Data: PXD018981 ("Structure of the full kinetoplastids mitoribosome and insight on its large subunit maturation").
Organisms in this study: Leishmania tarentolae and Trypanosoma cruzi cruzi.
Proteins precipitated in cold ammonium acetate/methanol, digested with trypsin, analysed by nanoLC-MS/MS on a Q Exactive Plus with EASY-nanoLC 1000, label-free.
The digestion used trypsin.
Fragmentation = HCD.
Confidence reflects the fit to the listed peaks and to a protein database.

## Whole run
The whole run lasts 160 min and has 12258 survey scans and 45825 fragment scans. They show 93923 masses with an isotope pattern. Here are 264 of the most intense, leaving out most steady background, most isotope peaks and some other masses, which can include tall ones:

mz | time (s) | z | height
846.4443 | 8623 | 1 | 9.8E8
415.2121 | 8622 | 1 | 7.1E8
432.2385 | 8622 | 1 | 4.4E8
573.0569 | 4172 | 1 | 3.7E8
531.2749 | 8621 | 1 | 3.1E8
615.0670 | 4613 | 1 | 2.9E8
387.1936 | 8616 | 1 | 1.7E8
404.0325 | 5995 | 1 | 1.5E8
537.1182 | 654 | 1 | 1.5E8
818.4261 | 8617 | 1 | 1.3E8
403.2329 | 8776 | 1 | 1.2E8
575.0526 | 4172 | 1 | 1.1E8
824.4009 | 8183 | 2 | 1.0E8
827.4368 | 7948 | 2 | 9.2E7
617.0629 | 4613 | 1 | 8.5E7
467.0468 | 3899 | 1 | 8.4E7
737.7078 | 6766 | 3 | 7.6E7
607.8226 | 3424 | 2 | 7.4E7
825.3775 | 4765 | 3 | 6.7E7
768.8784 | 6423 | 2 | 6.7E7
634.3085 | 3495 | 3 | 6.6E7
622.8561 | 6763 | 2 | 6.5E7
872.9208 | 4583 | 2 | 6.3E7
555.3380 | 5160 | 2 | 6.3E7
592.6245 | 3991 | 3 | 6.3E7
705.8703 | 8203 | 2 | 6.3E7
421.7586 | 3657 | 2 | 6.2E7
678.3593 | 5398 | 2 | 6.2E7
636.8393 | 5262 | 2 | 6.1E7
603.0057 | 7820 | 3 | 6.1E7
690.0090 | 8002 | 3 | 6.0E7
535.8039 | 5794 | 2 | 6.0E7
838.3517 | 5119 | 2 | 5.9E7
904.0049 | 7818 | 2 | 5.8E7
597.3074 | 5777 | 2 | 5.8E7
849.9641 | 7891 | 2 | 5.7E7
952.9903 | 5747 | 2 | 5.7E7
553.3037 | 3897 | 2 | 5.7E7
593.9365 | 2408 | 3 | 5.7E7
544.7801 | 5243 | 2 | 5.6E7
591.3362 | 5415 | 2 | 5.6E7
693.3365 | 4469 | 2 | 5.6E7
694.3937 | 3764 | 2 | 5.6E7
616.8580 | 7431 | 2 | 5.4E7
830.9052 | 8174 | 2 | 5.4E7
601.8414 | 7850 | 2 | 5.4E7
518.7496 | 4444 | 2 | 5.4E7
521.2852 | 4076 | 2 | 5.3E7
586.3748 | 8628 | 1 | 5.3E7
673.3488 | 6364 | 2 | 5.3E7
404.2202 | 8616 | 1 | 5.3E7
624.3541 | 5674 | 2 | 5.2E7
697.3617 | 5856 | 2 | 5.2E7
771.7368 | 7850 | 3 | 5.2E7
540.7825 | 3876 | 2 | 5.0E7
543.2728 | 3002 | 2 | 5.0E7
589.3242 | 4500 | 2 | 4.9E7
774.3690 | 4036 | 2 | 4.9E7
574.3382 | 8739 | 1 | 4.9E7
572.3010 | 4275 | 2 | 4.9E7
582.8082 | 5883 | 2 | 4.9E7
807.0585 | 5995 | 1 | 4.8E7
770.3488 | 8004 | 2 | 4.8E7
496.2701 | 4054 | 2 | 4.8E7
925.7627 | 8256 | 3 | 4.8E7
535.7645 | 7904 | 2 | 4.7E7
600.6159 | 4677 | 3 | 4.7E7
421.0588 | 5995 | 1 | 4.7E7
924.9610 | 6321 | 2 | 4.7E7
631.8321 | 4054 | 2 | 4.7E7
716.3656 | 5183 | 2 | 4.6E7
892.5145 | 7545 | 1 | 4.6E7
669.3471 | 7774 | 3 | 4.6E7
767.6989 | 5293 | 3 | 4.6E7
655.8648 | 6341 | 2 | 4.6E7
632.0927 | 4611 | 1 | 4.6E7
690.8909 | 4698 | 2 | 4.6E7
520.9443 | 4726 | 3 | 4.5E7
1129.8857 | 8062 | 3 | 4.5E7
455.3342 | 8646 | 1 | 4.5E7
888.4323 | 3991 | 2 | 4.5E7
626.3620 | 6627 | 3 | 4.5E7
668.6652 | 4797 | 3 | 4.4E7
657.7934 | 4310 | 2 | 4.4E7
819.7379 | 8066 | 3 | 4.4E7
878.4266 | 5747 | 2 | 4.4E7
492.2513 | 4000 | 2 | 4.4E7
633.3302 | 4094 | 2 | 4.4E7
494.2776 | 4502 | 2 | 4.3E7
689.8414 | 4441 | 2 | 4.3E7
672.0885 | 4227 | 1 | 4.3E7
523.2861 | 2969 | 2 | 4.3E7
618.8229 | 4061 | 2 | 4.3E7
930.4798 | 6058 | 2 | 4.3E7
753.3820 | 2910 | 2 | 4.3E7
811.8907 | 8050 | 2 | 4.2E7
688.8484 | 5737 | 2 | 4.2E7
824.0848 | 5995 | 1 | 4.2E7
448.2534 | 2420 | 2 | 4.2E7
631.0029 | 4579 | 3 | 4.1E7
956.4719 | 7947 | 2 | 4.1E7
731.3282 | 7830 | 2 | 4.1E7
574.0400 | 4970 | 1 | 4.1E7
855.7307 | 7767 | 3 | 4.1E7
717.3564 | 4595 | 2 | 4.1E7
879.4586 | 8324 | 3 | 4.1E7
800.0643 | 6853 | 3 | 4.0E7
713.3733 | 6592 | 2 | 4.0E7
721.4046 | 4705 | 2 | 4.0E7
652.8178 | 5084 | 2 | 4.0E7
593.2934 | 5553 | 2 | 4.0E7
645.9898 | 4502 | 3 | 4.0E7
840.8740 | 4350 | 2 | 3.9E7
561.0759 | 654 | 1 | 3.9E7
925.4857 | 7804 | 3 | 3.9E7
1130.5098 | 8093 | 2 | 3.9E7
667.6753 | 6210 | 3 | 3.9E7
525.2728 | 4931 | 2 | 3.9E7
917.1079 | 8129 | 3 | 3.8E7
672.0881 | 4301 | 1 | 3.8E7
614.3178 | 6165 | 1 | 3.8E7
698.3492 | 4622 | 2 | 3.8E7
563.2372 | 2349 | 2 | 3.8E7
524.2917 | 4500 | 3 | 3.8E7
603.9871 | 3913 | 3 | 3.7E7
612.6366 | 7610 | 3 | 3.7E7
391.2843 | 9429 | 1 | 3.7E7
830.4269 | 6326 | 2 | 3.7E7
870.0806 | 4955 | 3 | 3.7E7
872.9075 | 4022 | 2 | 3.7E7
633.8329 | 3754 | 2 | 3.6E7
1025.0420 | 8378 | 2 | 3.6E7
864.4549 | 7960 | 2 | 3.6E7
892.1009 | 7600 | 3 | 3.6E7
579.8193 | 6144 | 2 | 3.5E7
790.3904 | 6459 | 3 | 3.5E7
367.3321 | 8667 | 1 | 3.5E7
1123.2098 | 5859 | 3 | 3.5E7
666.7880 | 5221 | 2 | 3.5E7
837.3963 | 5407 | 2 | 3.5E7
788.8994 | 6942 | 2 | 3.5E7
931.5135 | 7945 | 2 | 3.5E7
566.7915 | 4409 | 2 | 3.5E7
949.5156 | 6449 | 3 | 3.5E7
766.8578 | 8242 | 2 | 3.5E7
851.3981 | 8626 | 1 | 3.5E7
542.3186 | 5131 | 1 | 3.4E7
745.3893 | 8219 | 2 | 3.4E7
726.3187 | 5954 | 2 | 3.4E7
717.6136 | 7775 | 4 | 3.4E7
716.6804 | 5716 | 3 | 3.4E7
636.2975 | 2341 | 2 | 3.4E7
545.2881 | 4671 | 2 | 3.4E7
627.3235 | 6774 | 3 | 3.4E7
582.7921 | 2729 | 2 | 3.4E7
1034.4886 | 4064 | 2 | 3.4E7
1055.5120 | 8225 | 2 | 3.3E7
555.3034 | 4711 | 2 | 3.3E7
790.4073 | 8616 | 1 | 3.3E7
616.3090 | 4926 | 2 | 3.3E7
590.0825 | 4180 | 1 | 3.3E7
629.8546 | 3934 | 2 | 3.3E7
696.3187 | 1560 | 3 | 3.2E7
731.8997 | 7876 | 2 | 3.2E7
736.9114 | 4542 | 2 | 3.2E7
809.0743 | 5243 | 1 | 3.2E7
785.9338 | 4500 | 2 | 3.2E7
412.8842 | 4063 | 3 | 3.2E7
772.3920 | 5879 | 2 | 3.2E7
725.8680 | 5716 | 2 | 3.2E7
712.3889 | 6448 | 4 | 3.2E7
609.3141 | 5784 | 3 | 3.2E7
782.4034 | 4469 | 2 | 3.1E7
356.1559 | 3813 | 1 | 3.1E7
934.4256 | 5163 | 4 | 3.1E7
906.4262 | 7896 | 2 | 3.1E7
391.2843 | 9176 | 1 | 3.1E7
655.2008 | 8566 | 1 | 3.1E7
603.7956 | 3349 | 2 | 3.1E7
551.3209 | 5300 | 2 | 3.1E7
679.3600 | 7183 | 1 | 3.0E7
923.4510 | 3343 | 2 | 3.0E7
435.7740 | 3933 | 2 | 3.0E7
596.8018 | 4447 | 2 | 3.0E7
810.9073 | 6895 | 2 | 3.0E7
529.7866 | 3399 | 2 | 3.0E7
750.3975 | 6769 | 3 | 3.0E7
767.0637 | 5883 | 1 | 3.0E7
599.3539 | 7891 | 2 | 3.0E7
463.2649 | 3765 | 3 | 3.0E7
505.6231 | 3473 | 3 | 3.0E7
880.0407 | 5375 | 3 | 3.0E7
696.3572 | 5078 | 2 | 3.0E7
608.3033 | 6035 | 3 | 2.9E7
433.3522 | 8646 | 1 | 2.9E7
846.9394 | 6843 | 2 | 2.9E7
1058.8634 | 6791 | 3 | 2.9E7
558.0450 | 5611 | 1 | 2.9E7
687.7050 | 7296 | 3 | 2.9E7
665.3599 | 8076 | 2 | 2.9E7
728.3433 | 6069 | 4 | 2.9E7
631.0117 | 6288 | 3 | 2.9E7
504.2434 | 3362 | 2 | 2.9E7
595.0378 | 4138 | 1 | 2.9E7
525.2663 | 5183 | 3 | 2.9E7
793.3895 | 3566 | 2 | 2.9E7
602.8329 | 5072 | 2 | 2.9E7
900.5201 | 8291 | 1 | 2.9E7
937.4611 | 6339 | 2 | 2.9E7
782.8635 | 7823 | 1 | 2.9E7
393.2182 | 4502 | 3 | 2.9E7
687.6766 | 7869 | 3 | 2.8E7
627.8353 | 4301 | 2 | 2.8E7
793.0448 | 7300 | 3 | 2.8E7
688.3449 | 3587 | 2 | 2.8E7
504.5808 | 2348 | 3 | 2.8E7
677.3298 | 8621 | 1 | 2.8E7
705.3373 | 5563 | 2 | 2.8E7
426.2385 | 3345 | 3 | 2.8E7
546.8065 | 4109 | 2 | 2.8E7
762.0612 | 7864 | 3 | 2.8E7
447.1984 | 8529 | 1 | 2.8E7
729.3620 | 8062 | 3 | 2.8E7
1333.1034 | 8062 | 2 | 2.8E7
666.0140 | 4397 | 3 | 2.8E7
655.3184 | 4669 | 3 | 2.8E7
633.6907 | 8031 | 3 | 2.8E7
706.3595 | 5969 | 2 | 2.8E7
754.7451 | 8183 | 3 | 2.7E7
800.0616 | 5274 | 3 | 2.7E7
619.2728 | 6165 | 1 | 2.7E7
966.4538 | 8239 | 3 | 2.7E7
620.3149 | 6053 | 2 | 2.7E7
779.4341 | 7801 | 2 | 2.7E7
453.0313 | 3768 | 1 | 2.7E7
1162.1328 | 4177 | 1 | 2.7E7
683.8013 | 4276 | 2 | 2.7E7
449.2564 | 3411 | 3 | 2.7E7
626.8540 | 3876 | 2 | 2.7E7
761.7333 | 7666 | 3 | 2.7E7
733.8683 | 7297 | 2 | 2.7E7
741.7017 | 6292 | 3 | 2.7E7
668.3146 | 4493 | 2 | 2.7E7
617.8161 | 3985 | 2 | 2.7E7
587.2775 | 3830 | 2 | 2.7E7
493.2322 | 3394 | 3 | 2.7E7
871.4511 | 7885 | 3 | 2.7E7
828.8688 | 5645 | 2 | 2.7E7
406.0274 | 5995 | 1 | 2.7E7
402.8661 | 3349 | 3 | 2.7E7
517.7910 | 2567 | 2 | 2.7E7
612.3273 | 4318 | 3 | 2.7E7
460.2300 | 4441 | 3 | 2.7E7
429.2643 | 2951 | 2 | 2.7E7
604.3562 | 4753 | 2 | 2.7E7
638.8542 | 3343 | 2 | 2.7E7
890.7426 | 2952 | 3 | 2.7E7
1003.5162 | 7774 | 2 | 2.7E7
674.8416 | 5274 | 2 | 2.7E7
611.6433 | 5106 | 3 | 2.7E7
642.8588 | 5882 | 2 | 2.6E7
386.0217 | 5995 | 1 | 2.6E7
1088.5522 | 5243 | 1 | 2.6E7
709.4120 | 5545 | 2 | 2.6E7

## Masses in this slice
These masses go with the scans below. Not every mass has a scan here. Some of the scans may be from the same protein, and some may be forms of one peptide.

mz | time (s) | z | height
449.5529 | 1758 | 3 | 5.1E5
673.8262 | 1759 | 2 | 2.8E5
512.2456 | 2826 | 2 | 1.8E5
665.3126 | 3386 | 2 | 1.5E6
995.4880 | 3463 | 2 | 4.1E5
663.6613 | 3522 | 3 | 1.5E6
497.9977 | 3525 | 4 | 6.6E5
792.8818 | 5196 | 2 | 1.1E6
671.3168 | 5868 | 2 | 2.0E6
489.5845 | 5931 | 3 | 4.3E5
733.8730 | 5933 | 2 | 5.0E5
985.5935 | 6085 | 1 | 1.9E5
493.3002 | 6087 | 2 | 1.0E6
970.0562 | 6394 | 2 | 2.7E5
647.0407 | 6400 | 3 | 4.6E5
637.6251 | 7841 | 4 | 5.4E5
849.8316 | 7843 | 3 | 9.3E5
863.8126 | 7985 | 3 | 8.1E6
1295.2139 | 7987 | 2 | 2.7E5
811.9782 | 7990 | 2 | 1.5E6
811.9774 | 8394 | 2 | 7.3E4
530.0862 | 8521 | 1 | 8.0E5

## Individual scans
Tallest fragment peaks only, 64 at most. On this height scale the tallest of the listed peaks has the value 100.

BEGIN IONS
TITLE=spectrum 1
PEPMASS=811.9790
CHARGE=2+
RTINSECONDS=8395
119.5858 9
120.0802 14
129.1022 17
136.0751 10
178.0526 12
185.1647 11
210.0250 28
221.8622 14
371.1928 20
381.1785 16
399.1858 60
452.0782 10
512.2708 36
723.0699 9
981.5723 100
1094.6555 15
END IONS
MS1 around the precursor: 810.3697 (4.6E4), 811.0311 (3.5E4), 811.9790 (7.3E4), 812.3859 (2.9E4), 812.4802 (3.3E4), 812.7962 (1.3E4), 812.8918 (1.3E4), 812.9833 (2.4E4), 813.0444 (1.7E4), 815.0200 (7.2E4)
Candidate: QSTVLLPLSLPEVAR
Reliability: 0.60
Other contenders: none of these, 0.40
What each peak is: 399.1858 b(4)-17; 512.2708 b(5)-17; 981.5723 y(9); 1094.6555 y(10)

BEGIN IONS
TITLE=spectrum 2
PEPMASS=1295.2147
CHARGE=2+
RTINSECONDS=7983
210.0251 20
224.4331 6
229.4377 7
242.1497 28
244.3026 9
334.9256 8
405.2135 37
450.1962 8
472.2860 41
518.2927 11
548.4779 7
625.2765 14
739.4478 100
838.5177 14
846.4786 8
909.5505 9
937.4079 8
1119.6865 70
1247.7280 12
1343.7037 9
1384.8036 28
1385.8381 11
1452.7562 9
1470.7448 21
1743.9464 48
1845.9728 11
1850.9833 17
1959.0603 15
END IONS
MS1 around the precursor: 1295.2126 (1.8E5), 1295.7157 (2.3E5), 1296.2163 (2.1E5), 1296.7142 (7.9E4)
Candidate: LQYLLNTPFDHQPIAVPAVPTVR
Reliability: 0.99
What each peak is: 242.1497 b(2); 405.2135 b(3); 472.2860 y(4); 518.2927 b(4); 625.2765 int. PFDHQ; 739.4478 y(7); 838.5177 y(8); 846.4786 b(7); 909.5505 y(9); 1119.6865 y(11); 1247.7280 y(12); 1384.8036 y(13); 1470.7448 b(12); 1743.9464 y(16); 1850.9833 b(16); 1959.0603 y(18)

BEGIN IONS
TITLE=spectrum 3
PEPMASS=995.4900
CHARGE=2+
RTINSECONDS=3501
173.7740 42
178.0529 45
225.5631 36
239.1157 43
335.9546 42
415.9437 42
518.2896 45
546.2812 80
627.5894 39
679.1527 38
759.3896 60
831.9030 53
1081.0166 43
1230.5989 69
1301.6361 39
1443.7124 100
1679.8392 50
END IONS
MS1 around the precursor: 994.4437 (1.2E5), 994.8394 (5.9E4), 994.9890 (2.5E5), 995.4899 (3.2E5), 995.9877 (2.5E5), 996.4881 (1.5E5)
Candidate: HATHVAAASSPAEAQQWAR isolated at M+1
Reliability: 0.90
What each peak is: 239.1157 int. TH; 518.2896 a(5); 546.2812 b(5); 759.3896 b(8); 831.9030 y(16)-17^2; 1230.5989 b(13); 1301.6361 b(14); 1443.7124 y(14); 1679.8392 y(16)

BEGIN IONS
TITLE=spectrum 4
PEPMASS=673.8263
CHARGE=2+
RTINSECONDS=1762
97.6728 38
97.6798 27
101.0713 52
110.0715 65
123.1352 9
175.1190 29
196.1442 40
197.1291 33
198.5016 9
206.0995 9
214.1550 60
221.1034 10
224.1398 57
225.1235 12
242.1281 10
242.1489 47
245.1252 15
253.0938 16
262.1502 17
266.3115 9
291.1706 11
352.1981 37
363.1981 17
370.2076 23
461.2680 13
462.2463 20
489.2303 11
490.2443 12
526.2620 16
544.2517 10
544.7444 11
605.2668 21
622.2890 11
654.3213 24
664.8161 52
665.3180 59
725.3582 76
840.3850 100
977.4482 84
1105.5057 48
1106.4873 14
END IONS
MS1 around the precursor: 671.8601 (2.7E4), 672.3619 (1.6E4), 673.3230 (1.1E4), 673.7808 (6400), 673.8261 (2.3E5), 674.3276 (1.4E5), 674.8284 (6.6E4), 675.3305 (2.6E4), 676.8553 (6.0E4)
Candidate: QLQHDAQYTSR
Reliability: 0.99
What each peak is: 101.0713 a(1); 110.0715 H immonium; 175.1190 y(1); 214.1550 a(2); 224.1398 b(2)-18; 225.1235 b(2)-17; 242.1489 b(2); 245.1252 y(2)-17; 253.0938 int. HD; 262.1502 y(2); 352.1981 b(3)-18; 363.1981 y(3); 370.2076 b(3); 489.2303 y(8)^2; 490.2443 b(4)-17; 526.2620 y(4); 544.2517 y(9)-18^2; 544.7444 y(9)-17^2; 605.2668 b(5)-17; 622.2890 b(5); 654.3213 y(5); 664.8161 precursor-18^2; 665.3180 precursor-17^2; 725.3582 y(6); 840.3850 y(7); 977.4482 y(8); 1105.5057 y(9)

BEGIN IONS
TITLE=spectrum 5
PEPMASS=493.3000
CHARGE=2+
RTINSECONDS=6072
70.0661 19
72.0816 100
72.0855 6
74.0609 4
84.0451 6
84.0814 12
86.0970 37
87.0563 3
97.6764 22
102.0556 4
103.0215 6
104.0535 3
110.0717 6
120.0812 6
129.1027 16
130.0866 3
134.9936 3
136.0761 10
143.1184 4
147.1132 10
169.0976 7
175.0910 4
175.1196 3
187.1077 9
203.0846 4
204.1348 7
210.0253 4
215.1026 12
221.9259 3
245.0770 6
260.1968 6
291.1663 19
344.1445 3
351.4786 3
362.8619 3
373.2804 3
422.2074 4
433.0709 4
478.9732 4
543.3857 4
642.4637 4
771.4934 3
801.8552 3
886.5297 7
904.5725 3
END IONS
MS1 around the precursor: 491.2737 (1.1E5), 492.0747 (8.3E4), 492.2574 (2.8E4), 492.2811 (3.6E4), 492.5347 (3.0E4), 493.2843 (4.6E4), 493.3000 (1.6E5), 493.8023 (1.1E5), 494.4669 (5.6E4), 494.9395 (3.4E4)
Candidate: VDEVGLLLK
Reliability: 0.99
What each peak is: 72.0816 V immonium; 84.0451 E-18 immonium; 84.0814 K-17 immonium; 86.0970 L/I immonium; 102.0556 E immonium; 129.1027 y(1)-18; 130.0866 y(1)-17; 147.1132 y(1); 187.1077 a(2); 215.1026 b(2); 245.0770 int. DE; 260.1968 y(2); 344.1445 b(3); 373.2804 y(3); 543.3857 y(5); 771.4934 y(7); 886.5297 y(8)

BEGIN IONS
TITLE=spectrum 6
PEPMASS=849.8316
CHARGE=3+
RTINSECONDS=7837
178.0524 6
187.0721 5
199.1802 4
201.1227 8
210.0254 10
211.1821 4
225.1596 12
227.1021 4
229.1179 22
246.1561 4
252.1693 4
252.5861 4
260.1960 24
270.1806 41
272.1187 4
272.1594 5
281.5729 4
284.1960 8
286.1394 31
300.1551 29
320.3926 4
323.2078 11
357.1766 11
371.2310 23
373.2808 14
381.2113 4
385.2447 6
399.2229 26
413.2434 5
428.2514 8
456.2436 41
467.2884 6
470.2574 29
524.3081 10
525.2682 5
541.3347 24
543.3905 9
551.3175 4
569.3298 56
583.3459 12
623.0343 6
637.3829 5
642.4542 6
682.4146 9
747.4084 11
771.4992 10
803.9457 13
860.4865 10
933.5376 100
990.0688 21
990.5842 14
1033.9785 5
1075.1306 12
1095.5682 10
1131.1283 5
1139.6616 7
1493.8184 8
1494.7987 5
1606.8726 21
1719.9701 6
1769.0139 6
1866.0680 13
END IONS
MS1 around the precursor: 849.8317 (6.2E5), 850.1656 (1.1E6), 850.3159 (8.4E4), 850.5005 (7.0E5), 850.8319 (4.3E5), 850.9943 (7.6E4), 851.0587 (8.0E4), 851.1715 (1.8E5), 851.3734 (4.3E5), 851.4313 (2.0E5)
Relative to scan 5, this peptide measures about 1561.89 Da heavier. Shared peaks include that scan's y(2), y(3), y(5) and y(7).
Candidate: AVVEGIIPPKSDLSRVDEVGLLLK
Reliability: 0.90
What each peak is: 187.0721 int. EG; 201.1227 int. LS; 229.1179 int. VE; 252.1693 b(3)-18; 260.1960 y(2); 270.1806 b(3); 284.1960 int. GII; 286.1394 int. VEG; 300.1551 int. EGI; 323.2078 int. PPK; 371.2310 a(4); 373.2808 y(3); 381.2113 b(4)-18; 399.2229 b(4); 428.2514 a(5); 456.2436 b(5); 525.2682 int. PPKSD; 541.3347 a(6); 543.3905 y(5); 551.3175 b(6)-18; 569.3298 b(6); 642.4542 y(6); 682.4146 b(7); 771.4992 y(7); 933.5376 y(17)^2; 990.0688 y(18)^2; 1075.1306 y(20)^2; 1131.1283 y(21)-17^2; 1139.6616 y(21)^2; 1769.0139 y(16); 1866.0680 y(17)

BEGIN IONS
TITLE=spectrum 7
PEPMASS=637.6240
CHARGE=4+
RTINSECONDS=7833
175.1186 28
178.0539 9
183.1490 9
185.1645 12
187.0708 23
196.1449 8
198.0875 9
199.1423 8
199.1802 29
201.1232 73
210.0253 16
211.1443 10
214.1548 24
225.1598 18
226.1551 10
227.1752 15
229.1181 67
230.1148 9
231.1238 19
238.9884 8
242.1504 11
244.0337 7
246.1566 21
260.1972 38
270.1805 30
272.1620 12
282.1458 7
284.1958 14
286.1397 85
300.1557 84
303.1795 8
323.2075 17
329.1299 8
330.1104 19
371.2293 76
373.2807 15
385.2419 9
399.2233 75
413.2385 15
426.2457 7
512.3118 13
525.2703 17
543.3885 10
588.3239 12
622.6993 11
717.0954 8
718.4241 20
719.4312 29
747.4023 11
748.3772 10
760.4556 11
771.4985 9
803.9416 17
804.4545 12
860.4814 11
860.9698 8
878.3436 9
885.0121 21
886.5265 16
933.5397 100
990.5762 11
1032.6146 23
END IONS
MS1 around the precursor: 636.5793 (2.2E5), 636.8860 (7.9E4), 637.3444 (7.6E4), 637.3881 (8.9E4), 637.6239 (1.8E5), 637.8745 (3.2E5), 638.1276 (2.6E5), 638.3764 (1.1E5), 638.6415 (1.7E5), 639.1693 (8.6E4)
Same neutral mass as scan 6, in a different charge state and at about the same time. Recurring here: that scan's b(3), b(4), y(2), y(3), y(5), y(7) and y(17)^2.
Candidate: AVVEGIIPPKSDLSRVDEVGLLLK
Reliability: 0.90
What each peak is: 260.1972 y(2); 270.1805 b(3); 282.1458 int. EGI-18; 284.1958 int. GII; 286.1397 int. VEG; 300.1557 int. EGI; 323.2075 int. PPK; 371.2293 a(4); 373.2807 y(3); 399.2233 b(4); 413.2385 int. EGII; 525.2703 int. PPKSD; 543.3885 y(5); 622.6993 y(17)^3; 717.0954 y(20)^3; 771.4985 y(7); 885.0121 y(16)^2; 886.5265 y(8); 933.5397 y(17)^2

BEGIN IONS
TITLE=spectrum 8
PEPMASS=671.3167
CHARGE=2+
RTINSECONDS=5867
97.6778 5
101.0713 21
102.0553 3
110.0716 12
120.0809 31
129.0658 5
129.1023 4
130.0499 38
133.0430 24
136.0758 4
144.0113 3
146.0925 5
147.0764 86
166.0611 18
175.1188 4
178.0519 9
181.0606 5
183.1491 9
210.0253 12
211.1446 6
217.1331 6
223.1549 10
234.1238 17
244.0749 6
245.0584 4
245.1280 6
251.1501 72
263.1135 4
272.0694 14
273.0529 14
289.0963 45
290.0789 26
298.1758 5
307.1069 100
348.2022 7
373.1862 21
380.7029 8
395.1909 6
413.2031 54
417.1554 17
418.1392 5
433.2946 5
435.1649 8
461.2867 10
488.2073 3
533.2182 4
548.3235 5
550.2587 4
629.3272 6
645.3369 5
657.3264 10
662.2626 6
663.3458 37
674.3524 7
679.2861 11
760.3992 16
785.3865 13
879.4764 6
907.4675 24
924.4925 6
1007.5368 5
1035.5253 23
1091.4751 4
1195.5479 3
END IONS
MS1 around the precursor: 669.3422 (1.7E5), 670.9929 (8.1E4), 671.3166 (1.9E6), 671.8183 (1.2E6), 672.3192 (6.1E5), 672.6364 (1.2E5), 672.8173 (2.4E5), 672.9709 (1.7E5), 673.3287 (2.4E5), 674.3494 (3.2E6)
Candidate: LHPISDPFQC[Carbamidomethyl]Q
Reliability: 0.99
What each peak is: 101.0713 Q immonium; 110.0716 H immonium; 120.0809 F immonium; 129.0658 y(1)-18; 130.0499 y(1)-17; 133.0430 C(cam) immonium; 147.0764 y(1); 183.1491 int. PI-28; 211.1446 int. PI; 217.1331 int. PF-28; 223.1549 a(2); 245.1280 int. PF; 251.1501 b(2); 289.0963 y(2)-18; 290.0789 y(2)-17; 298.1758 int. PIS; 307.1069 y(2); 348.2022 b(3); 373.1862 int. PFQ; 380.7029 b(7)^2; 413.2031 int. PISD; 417.1554 y(3)-18; 418.1392 y(3)-17; 433.2946 a(4); 435.1649 y(3); 461.2867 b(4); 533.2182 int. PFQC[Carbamidomethyl]; 548.3235 b(5); 645.3369 b(6)-18; 657.3264 int. PISDPF; 662.2626 y(5)-17; 663.3458 b(6); 679.2861 y(5); 760.3992 b(7); 879.4764 a(8); 907.4675 b(8); 1007.5368 a(9); 1035.5253 b(9); 1091.4751 y(9); 1195.5479 b(10)

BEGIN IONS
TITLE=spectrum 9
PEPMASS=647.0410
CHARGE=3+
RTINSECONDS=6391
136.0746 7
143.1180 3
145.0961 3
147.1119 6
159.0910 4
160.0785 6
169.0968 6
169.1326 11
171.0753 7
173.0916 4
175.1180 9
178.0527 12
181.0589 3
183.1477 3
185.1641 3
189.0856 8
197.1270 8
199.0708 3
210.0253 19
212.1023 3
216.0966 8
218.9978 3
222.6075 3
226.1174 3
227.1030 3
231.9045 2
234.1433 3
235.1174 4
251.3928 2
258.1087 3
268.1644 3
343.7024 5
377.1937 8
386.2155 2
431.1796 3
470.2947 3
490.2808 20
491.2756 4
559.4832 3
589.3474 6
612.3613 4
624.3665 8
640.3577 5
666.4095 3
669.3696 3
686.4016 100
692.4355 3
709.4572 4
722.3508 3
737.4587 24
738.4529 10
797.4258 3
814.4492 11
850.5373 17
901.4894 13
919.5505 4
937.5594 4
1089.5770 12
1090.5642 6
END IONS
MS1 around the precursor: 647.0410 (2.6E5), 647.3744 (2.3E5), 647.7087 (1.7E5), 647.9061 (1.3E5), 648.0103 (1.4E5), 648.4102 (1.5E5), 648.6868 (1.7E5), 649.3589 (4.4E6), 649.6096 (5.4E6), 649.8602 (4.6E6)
Candidate: APVKEVLISTSQPVLAMR
Reliability: 0.99
What each peak is: 169.0968 b(2); 169.1326 int. PV-28; 171.0753 int. ST-18; 175.1180 y(1); 189.0856 int. ST; 197.1270 int. PV; 216.0966 int. SQ; 226.1174 int. QP; 268.1644 b(3); 343.7024 y(6)^2; 377.1937 y(3); 470.2947 int. KEVL; 490.2808 y(4); 589.3474 y(5); 624.3665 b(6); 669.3696 y(6)-17; 686.4016 y(6); 709.4572 a(7); 737.4587 b(7); 797.4258 y(7)-17; 814.4492 y(7); 850.5373 b(8); 901.4894 y(8); 919.5505 b(9)-18; 937.5594 b(9); 1089.5770 y(10)

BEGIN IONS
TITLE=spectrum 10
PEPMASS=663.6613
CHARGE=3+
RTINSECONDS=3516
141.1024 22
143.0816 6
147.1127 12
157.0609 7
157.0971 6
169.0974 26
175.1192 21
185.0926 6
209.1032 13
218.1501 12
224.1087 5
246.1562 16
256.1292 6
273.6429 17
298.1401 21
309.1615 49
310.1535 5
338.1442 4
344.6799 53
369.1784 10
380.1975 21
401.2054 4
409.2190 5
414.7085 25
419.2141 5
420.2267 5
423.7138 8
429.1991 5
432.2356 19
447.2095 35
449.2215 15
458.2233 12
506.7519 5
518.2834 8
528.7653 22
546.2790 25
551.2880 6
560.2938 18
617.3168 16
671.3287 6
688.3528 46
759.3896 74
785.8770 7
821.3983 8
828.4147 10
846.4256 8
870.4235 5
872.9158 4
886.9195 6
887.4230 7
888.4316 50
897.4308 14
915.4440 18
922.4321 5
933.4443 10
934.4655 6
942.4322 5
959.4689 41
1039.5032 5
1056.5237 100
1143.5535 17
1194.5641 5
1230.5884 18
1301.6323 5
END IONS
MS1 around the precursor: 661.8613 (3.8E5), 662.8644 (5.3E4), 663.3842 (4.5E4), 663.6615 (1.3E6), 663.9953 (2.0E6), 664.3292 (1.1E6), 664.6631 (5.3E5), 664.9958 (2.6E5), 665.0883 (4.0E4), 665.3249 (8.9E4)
Candidate: HATHVAAASSPAEAQQWAR
Reliability: 0.99
What each peak is: 141.1024 int. PA-28; 143.0816 int. AA; 157.0971 int. SP-28; 169.0974 int. PA; 175.1192 y(1); 185.0926 int. SP; 209.1032 b(2); 224.1087 b(4)^2; 246.1562 y(2); 256.1292 int. SPA; 273.6429 b(5)^2; 298.1401 int. PAE; 309.1615 b(6)^2; 310.1535 b(3); 344.6799 b(7)^2; 369.1784 int. PAEA; 380.1975 b(8)^2; 409.2190 int. ATHV; 414.7085 b(9)-18^2; 419.2141 a(4); 423.7138 b(9)^2; 429.1991 b(4)-18; 432.2356 y(3); 447.2095 b(4); 458.2233 b(10)-18^2; 506.7519 b(11)-18^2; 518.2834 a(5); 528.7653 y(9)^2; 546.2790 b(5); 560.2938 y(4); 617.3168 b(6); 671.3287 y(5)-17; 688.3528 b(7); 759.3896 b(8); 828.4147 b(9)-18; 846.4256 b(9); 870.4235 y(7)-18; 888.4316 y(7); 915.4440 b(10)-18; 959.4689 y(8); 1039.5032 y(9)-17; 1056.5237 y(9); 1143.5535 y(10); 1230.5884 b(13); 1301.6323 b(14)

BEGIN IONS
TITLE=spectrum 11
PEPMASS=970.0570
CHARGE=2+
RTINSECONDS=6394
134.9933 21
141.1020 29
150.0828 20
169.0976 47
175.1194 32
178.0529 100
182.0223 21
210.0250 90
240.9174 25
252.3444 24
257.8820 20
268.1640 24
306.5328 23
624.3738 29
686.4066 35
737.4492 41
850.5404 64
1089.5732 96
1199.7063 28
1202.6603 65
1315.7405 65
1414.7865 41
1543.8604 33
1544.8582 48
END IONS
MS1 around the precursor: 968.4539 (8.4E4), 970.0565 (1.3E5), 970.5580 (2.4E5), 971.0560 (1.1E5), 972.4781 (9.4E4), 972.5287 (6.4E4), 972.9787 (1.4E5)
Same neutral mass as scan 9, at another charge and at about the same time. Shared peaks include that scan's b(2), b(3), b(6), b(7), b(8), y(1), y(6) and y(10).
Candidate: APVKEVLISTSQPVLAMR
Reliability: 0.99
What each peak is: 141.1020 a(2); 169.0976 b(2); 175.1194 y(1); 268.1640 b(3); 624.3738 b(6); 686.4066 y(6); 737.4492 b(7); 850.5404 b(8); 1089.5732 y(10); 1202.6603 y(11); 1315.7405 y(12); 1543.8604 y(14); 1544.8582 y(14) isotope

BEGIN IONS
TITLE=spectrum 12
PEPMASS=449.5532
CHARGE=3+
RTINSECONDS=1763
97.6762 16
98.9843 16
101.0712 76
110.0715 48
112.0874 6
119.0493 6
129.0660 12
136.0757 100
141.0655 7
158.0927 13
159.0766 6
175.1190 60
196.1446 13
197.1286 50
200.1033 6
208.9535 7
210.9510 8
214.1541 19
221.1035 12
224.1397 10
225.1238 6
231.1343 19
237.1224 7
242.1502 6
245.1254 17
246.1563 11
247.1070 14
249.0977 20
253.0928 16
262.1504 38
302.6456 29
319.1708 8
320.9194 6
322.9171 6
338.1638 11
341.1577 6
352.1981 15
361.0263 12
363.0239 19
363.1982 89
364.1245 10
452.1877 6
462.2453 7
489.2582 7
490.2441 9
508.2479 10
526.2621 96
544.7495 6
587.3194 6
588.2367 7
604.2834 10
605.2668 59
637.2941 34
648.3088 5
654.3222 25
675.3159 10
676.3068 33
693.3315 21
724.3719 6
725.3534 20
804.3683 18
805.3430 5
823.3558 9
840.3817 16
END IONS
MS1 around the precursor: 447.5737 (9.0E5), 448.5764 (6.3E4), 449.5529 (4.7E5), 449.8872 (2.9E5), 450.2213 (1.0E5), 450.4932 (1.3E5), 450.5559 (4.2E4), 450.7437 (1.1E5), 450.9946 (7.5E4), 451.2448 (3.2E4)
The same neutral mass as scan 4, at another charge and at about the same time. Recurring here: that scan's b(2), y(1), y(2), y(3), y(4), y(5), y(6) and y(7).
Candidate: QLQHDAQYTSR
Reliability: 0.99
What each peak is: 101.0712 a(1); 110.0715 H immonium; 112.0874 R-17 immonium; 136.0757 Y immonium; 158.0927 y(1)-17; 175.1190 y(1); 200.1033 int. AQ; 214.1541 a(2); 224.1397 b(2)-18; 225.1238 b(2)-17; 242.1502 b(2); 245.1254 y(2)-17; 253.0928 int. HD; 262.1504 y(2); 302.6456 b(5)-18^2; 338.1638 b(6)-18^2; 352.1981 b(3)-18; 363.1982 y(3); 452.1877 int. QHDA; 489.2582 b(4)-18; 490.2441 b(4)-17; 508.2479 y(4)-18; 526.2621 y(4); 604.2834 b(5)-18; 605.2668 b(5)-17; 637.2941 y(5)-17; 654.3222 y(5); 675.3159 b(6)-18; 676.3068 b(6)-17; 693.3315 b(6); 725.3534 y(6); 804.3683 b(7)-17; 823.3558 y(7)-17; 840.3817 y(7)

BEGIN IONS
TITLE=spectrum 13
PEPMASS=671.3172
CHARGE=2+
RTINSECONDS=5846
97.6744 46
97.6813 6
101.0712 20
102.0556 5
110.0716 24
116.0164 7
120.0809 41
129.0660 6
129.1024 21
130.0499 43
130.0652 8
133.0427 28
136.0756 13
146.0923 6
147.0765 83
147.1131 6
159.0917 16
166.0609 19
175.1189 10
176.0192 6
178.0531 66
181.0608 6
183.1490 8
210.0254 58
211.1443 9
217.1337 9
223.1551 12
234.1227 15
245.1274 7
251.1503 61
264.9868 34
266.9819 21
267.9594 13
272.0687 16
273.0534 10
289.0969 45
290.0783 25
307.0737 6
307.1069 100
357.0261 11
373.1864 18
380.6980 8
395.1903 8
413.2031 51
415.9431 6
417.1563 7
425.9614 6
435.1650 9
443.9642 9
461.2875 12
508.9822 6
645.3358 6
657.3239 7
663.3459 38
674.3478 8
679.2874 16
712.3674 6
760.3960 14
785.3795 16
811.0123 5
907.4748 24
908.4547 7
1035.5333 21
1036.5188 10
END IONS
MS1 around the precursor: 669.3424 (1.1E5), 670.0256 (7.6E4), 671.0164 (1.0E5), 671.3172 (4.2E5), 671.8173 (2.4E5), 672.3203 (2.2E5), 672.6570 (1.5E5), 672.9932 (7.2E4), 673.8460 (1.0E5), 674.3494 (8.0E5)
The same precursor as scan 8 and at about the same time. Recurring here: scan 8's b(6), b(7), b(8), b(9), y(1), y(2), y(3) and y(5).
Candidate: LHPISDPFQC[Carbamidomethyl]Q
Reliability: 0.99
What each peak is: 101.0712 Q immonium; 110.0716 H immonium; 120.0809 F immonium; 129.0660 y(1)-18; 130.0499 y(1)-17; 133.0427 C(cam) immonium; 147.0765 y(1); 183.1490 int. PI-28; 211.1443 int. PI; 217.1337 int. PF-28; 223.1551 a(2); 245.1274 int. PF; 251.1503 b(2); 289.0969 y(2)-18; 290.0783 y(2)-17; 307.1069 y(2); 373.1864 int. PFQ; 413.2031 int. PISD; 417.1563 y(3)-18; 435.1650 y(3); 461.2875 b(4); 645.3358 b(6)-18; 657.3239 int. PISDPF; 663.3459 b(6); 679.2874 y(5); 760.3960 b(7); 907.4748 b(8); 1035.5333 b(9)

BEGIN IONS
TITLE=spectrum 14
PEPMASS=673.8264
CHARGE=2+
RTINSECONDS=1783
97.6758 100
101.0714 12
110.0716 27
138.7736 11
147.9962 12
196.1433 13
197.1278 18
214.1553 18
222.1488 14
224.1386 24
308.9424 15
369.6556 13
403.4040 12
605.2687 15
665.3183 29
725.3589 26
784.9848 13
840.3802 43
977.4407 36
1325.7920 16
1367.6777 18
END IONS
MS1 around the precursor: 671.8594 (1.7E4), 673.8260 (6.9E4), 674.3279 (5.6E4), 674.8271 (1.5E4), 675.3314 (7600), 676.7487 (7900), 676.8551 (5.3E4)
The same precursor as scan 4 and at about the same time. The peaks in common include that scan's y(6), y(7) and y(8).
Candidate: QLQHDAQYTSR
Reliability: 0.90
What each peak is: 101.0714 a(1); 110.0716 H immonium; 214.1553 a(2); 224.1386 b(2)-18; 605.2687 b(5)-17; 665.3183 precursor-17^2; 725.3589 y(6); 840.3802 y(7); 977.4407 y(8)

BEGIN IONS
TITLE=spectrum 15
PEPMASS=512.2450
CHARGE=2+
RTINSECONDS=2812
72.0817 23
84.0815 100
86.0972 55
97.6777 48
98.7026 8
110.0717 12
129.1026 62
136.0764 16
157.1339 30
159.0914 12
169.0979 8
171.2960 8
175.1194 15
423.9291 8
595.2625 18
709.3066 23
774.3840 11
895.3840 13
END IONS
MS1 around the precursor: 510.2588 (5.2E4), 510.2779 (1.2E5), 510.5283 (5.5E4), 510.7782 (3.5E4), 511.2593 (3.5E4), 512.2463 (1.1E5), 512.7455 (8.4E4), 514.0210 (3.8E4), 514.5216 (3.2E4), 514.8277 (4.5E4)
Candidate: KWNPYC[Carbamidomethyl]R
Reliability: 0.99
What each peak is: 84.0815 K-17 immonium; 136.0764 Y immonium; 159.0914 W immonium; 175.1194 y(1); 595.2625 y(4); 709.3066 y(5); 895.3840 y(6)

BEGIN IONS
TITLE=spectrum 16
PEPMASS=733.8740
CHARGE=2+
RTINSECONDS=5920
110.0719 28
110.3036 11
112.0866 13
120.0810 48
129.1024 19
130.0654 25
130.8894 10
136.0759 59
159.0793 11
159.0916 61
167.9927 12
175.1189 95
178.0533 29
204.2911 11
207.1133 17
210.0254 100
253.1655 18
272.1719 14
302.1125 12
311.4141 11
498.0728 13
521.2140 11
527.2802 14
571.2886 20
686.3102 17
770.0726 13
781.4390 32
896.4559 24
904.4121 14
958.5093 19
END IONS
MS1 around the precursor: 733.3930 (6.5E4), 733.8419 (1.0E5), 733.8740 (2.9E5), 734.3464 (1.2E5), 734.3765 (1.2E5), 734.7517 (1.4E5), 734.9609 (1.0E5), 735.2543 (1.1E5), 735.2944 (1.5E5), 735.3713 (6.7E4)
Candidate: LRDADDAFFAVAR
Reliability: 0.90
What each peak is: 112.0866 R-17 immonium; 120.0810 F immonium; 175.1189 y(1); 253.1655 b(2)-17; 571.2886 b(5); 686.3102 b(6); 781.4390 y(7); 896.4559 y(8); 904.4121 b(8)

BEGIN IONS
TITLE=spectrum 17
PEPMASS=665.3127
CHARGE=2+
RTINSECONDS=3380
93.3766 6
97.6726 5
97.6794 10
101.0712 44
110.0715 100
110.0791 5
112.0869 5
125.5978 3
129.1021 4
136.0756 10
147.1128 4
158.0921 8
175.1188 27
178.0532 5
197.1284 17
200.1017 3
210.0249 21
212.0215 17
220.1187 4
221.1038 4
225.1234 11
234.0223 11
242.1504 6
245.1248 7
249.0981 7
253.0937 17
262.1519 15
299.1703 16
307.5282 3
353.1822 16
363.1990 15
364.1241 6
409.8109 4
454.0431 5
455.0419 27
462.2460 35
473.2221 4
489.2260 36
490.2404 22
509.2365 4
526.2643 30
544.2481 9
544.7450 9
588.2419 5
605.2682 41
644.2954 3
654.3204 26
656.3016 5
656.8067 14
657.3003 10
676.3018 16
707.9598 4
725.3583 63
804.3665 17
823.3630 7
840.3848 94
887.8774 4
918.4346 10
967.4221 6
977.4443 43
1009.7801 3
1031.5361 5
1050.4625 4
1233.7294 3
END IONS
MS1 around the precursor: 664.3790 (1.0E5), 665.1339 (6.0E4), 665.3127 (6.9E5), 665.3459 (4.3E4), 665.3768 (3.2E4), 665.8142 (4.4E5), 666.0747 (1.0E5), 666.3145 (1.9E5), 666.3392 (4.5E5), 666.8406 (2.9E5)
Against scan 12, the neutral mass is about 17.03 Da lighter. Recurring here: scan 12's y(1), y(2), y(3), y(4), y(5), y(6) and y(7). Shifted by that mass: that scan's b(2) to 225.1234, b(6) to 676.3018.
Candidate: [Gln->pyro-Glu]-QLQHDAQYTSR
Reliability: 0.99
What each peak is: 101.0712 Q immonium; 110.0715 H immonium; 112.0869 R-17 immonium; 136.0756 Y immonium; 158.0921 y(1)-17; 175.1188 y(1); 197.1284 a(2); 200.1017 int. AQ; 225.1234 b(2); 242.1504 int. LQ; 245.1248 y(2)-17; 253.0937 int. HD; 262.1519 y(2); 353.1822 b(3); 363.1990 y(3); 462.2460 a(4); 489.2260 y(8)^2; 490.2404 b(4); 509.2365 y(4)-17; 526.2643 y(4); 544.2481 y(9)-18^2; 544.7450 y(9)-17^2; 588.2419 b(5)-17; 605.2682 b(5); 654.3204 y(5); 656.3016 precursor-18^2; 676.3018 b(6); 725.3583 y(6); 804.3665 b(7); 823.3630 y(7)-17; 840.3848 y(7); 967.4221 b(8); 977.4443 y(8); 1050.4625 b(9)-18

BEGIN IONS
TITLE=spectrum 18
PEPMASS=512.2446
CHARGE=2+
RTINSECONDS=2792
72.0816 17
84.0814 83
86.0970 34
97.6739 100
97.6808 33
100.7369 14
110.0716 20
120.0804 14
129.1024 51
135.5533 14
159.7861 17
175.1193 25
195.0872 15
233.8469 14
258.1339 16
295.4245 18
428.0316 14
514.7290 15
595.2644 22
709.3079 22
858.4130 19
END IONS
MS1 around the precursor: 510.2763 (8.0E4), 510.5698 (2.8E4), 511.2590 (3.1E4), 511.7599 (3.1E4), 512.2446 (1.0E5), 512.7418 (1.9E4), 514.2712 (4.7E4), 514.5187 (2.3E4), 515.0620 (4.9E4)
Same precursor as scan 15 and at about the same time. The peaks in common include that scan's y(1), y(4) and y(5).
Candidate: KWNPYC[Carbamidomethyl]R
Reliability: 0.90
What each peak is: 84.0814 K-17 immonium; 175.1193 y(1); 595.2644 y(4); 709.3079 y(5)

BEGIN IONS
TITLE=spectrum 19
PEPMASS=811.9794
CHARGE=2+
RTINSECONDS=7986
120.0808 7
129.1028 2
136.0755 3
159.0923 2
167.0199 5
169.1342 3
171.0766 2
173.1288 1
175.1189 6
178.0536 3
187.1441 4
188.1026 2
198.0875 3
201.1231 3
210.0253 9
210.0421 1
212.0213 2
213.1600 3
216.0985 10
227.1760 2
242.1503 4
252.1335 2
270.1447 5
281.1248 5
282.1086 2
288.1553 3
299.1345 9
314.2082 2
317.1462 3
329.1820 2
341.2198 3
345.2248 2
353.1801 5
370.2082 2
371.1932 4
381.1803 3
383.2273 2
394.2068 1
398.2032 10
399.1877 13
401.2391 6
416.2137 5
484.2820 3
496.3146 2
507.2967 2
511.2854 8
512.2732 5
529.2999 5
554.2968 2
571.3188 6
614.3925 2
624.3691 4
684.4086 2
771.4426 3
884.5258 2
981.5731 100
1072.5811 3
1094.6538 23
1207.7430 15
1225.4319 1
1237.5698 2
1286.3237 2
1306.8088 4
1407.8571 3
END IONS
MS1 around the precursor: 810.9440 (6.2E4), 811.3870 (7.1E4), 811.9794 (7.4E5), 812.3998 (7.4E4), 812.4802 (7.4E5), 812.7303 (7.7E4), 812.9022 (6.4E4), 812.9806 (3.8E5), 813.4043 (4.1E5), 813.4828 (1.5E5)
Candidate: QSTVLLPLSLPEVAR
Reliability: 0.99
What each peak is: 173.1288 int. TV-28; 175.1189 y(1); 188.1026 a(2); 198.0875 b(2)-18; 201.1231 int. TV; 213.1600 int. VL; 216.0985 b(2); 227.1760 int. LL; 270.1447 int. STV-18; 288.1553 int. STV; 299.1345 b(3)-18; 314.2082 int. TVL; 317.1462 b(3); 345.2248 y(3); 398.2032 b(4)-18; 399.1877 b(4)-17; 401.2391 int. STVL; 416.2137 b(4); 511.2854 b(5)-18; 512.2732 b(5)-17; 529.2999 b(5); 554.2968 y(5)-17; 571.3188 y(5); 624.3691 b(6)-18; 684.4086 y(6); 771.4426 y(7); 884.5258 y(8); 981.5731 y(9); 1094.6538 y(10); 1207.7430 y(11); 1306.8088 y(12); 1407.8571 y(13)

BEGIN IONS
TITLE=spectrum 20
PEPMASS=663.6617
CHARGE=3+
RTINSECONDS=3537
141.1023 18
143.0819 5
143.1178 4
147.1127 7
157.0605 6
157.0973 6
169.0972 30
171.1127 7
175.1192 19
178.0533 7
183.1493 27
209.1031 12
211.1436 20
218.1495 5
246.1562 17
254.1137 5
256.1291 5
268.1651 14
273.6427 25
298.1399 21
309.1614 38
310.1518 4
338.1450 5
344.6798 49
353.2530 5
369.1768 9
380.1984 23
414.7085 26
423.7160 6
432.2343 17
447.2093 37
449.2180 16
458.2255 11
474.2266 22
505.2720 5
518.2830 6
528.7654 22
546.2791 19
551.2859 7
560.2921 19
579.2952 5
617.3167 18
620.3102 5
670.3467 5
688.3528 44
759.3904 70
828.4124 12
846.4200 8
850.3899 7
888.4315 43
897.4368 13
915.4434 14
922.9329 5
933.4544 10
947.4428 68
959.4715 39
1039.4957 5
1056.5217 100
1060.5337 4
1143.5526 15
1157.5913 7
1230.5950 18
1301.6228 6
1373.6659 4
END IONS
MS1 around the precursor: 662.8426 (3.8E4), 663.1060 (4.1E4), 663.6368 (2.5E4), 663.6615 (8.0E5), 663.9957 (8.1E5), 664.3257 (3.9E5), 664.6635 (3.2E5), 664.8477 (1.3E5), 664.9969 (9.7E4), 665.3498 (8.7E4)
Same precursor as scan 10 and at about the same time. The peaks in common include scan 10's y(2), y(3), y(4), y(7), y(8), y(9), y(9)^2 and y(10).
Candidate: HATHVAAASSPAEAQQWAR
Reliability: 0.99
What each peak is: 141.1023 int. PA-28; 143.0819 int. AA; 143.1178 int. VA-28; 169.0972 int. PA; 171.1127 int. VA; 175.1192 y(1); 209.1031 b(2); 246.1562 y(2); 256.1291 int. SPA; 273.6427 b(5)^2; 298.1399 int. PAE; 309.1614 b(6)^2; 310.1518 b(3); 344.6798 b(7)^2; 369.1768 int. PAEA; 380.1984 b(8)^2; 414.7085 b(9)-18^2; 423.7160 b(9)^2; 432.2343 y(3); 447.2093 b(4); 458.2255 b(10)-18^2; 518.2830 a(5); 528.7654 y(9)^2; 546.2791 b(5); 560.2921 y(4); 617.3167 b(6); 670.3467 b(7)-18; 688.3528 b(7); 759.3904 b(8); 828.4124 b(9)-18; 846.4200 b(9); 888.4315 y(7); 915.4434 b(10)-18; 933.4544 b(10); 959.4715 y(8); 1039.4957 y(9)-17; 1056.5217 y(9); 1143.5526 y(10); 1230.5950 b(13); 1301.6228 b(14)

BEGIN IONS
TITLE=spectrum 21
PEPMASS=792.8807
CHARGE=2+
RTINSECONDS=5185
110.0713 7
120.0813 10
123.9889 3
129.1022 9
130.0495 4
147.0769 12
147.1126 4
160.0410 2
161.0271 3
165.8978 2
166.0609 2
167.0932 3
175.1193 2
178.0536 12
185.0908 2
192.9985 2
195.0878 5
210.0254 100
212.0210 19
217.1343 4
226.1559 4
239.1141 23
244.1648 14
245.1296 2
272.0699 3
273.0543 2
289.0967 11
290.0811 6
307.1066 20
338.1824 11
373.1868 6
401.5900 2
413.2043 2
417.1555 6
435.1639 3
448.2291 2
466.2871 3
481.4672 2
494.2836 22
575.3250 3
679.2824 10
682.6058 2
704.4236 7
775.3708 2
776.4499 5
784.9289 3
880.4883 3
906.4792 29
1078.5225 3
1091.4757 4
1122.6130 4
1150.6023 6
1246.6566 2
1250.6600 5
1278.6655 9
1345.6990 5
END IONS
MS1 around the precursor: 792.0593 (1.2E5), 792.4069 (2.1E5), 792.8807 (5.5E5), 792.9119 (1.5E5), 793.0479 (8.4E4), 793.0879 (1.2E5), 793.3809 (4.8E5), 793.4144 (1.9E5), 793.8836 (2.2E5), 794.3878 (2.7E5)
Relative to scan 13, this peptide measures about 243.13 Da heavier. Recurring here: scan 13's y(1), y(2), y(3) and y(5). Moved by the same mass: scan 13's b(2) to 494.2836 (b(4) here), b(4) to 704.4236 (b(6) here), b(6) to 906.4792 (b(8) here), b(8) to 1150.6023 (b(10) here), b(9) to 1278.6655 (b(11) here).
Candidate: SRLHPISDPFQC[Carbamidomethyl]Q
Reliability: 0.99
What each peak is: 110.0713 H immonium; 120.0813 F immonium; 130.0495 y(1)-17; 147.0769 y(1); 289.0967 y(2)-18; 290.0811 y(2)-17; 307.1066 y(2); 373.1868 int. PFQ; 413.2043 int. PISD; 417.1555 y(3)-18; 435.1639 y(3); 466.2871 a(4); 494.2836 b(4); 679.2824 y(5); 704.4236 b(6); 906.4792 b(8); 1091.4757 y(9); 1122.6130 a(10); 1150.6023 b(10); 1250.6600 a(11); 1278.6655 b(11)

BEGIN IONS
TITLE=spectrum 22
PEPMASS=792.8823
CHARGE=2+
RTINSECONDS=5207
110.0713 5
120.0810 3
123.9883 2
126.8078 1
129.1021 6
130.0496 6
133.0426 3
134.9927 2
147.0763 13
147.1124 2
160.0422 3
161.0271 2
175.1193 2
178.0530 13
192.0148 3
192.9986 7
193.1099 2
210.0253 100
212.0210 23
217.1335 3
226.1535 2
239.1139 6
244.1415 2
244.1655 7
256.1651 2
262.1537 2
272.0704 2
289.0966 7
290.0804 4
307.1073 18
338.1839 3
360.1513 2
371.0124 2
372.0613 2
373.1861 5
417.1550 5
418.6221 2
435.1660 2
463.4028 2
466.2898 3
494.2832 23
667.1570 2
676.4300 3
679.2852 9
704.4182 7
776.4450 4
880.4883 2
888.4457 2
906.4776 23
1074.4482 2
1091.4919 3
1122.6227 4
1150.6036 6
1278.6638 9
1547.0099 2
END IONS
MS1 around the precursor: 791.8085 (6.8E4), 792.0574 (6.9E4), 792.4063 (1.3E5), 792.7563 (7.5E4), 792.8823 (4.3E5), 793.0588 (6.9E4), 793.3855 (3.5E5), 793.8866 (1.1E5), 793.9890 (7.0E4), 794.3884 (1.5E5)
The same precursor as scan 21 and at about the same time. Shared peaks include scan 21's b(8), b(10), b(11), y(1), y(2), y(3), y(5) and y(9).
Candidate: SRLHPISDPFQC[Carbamidomethyl]Q
Reliability: 0.99
What each peak is: 110.0713 H immonium; 120.0810 F immonium; 130.0496 y(1)-17; 133.0426 C(cam) immonium; 147.0763 y(1); 244.1415 b(2); 289.0966 y(2)-18; 290.0804 y(2)-17; 307.1073 y(2); 373.1861 int. PFQ; 417.1550 y(3)-18; 435.1660 y(3); 466.2898 a(4); 494.2832 b(4); 676.4300 a(6); 679.2852 y(5); 704.4182 b(6); 906.4776 b(8); 1074.4482 y(9)-17; 1091.4919 y(9); 1150.6036 b(10); 1278.6638 b(11)

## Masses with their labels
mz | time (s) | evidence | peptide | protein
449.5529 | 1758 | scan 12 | QLQHDAQYTSR | Uncharacterized protein (A0A640K9T8)
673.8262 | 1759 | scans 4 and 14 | QLQHDAQYTSR | Uncharacterized protein (A0A640K9T8)
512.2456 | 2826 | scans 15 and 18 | KWNPYC[Carbamidomethyl]R | Uncharacterized protein (A0A640KK86)
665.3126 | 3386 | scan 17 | [Gln->pyro-Glu]-QLQHDAQYTSR | Uncharacterized protein (A0A640K9T8)
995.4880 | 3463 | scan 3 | HATHVAAASSPAEAQQWAR isolated at M+1 | Uncharacterized protein (A0A640K9T8)
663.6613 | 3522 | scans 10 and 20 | HATHVAAASSPAEAQQWAR | Uncharacterized protein (A0A640K9T8)
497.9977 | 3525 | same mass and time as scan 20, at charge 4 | HATHVAAASSPAEAQQWAR | Uncharacterized protein (A0A640K9T8)
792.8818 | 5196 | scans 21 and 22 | SRLHPISDPFQC[Carbamidomethyl]Q | Uncharacterized protein (A0A640K9T8)
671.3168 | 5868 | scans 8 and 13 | LHPISDPFQC[Carbamidomethyl]Q | Uncharacterized protein (A0A640K9T8)
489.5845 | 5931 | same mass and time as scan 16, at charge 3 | LRDADDAFFAVAR | Uncharacterized protein (A0A640KK86)
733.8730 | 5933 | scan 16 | LRDADDAFFAVAR | Uncharacterized protein (A0A640KK86)
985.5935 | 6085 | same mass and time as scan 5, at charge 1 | VDEVGLLLK | Uncharacterized protein (A0A640K9T8)
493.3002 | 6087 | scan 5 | VDEVGLLLK | Uncharacterized protein (A0A640K9T8)
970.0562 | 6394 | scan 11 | APVKEVLISTSQPVLAMR | Uncharacterized protein (A0A640KK86)
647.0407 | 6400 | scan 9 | APVKEVLISTSQPVLAMR | Uncharacterized protein (A0A640KK86)
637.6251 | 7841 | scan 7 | AVVEGIIPPKSDLSRVDEVGLLLK | Uncharacterized protein (A0A640K9T8)
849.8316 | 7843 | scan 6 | AVVEGIIPPKSDLSRVDEVGLLLK | Uncharacterized protein (A0A640K9T8)
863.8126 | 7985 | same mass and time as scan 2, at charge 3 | LQYLLNTPFDHQPIAVPAVPTVR | Uncharacterized protein (A0A640K9T8)
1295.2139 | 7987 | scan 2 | LQYLLNTPFDHQPIAVPAVPTVR | Uncharacterized protein (A0A640K9T8)
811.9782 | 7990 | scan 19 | QSTVLLPLSLPEVAR | Uncharacterized protein (A0A640KK86)
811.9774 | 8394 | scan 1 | QSTVLLPLSLPEVAR (uncertain) | Uncharacterized protein (A0A640KK86), if the peptide is right
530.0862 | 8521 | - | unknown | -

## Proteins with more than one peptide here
- Scans 2, 3, 4, 5, 6, 7, 8, 10, 12, 13, 14, 17, 20, 21 and 22: 7 peptides of Uncharacterized protein (LtaPh_0501201, A0A640K9T8). These scans cover residues 9-55, 66-76 and 92-123 of its 123 residues.
- Scans 9, 11, 15, 16, 18 and 19: 4 peptides of Uncharacterized protein (LtaPh_2700800, A0A640KK86). These scans cover residues 202-219, 290-304, 454-460 and 498-510 of its 524 residues. Scan 1 may belong here too.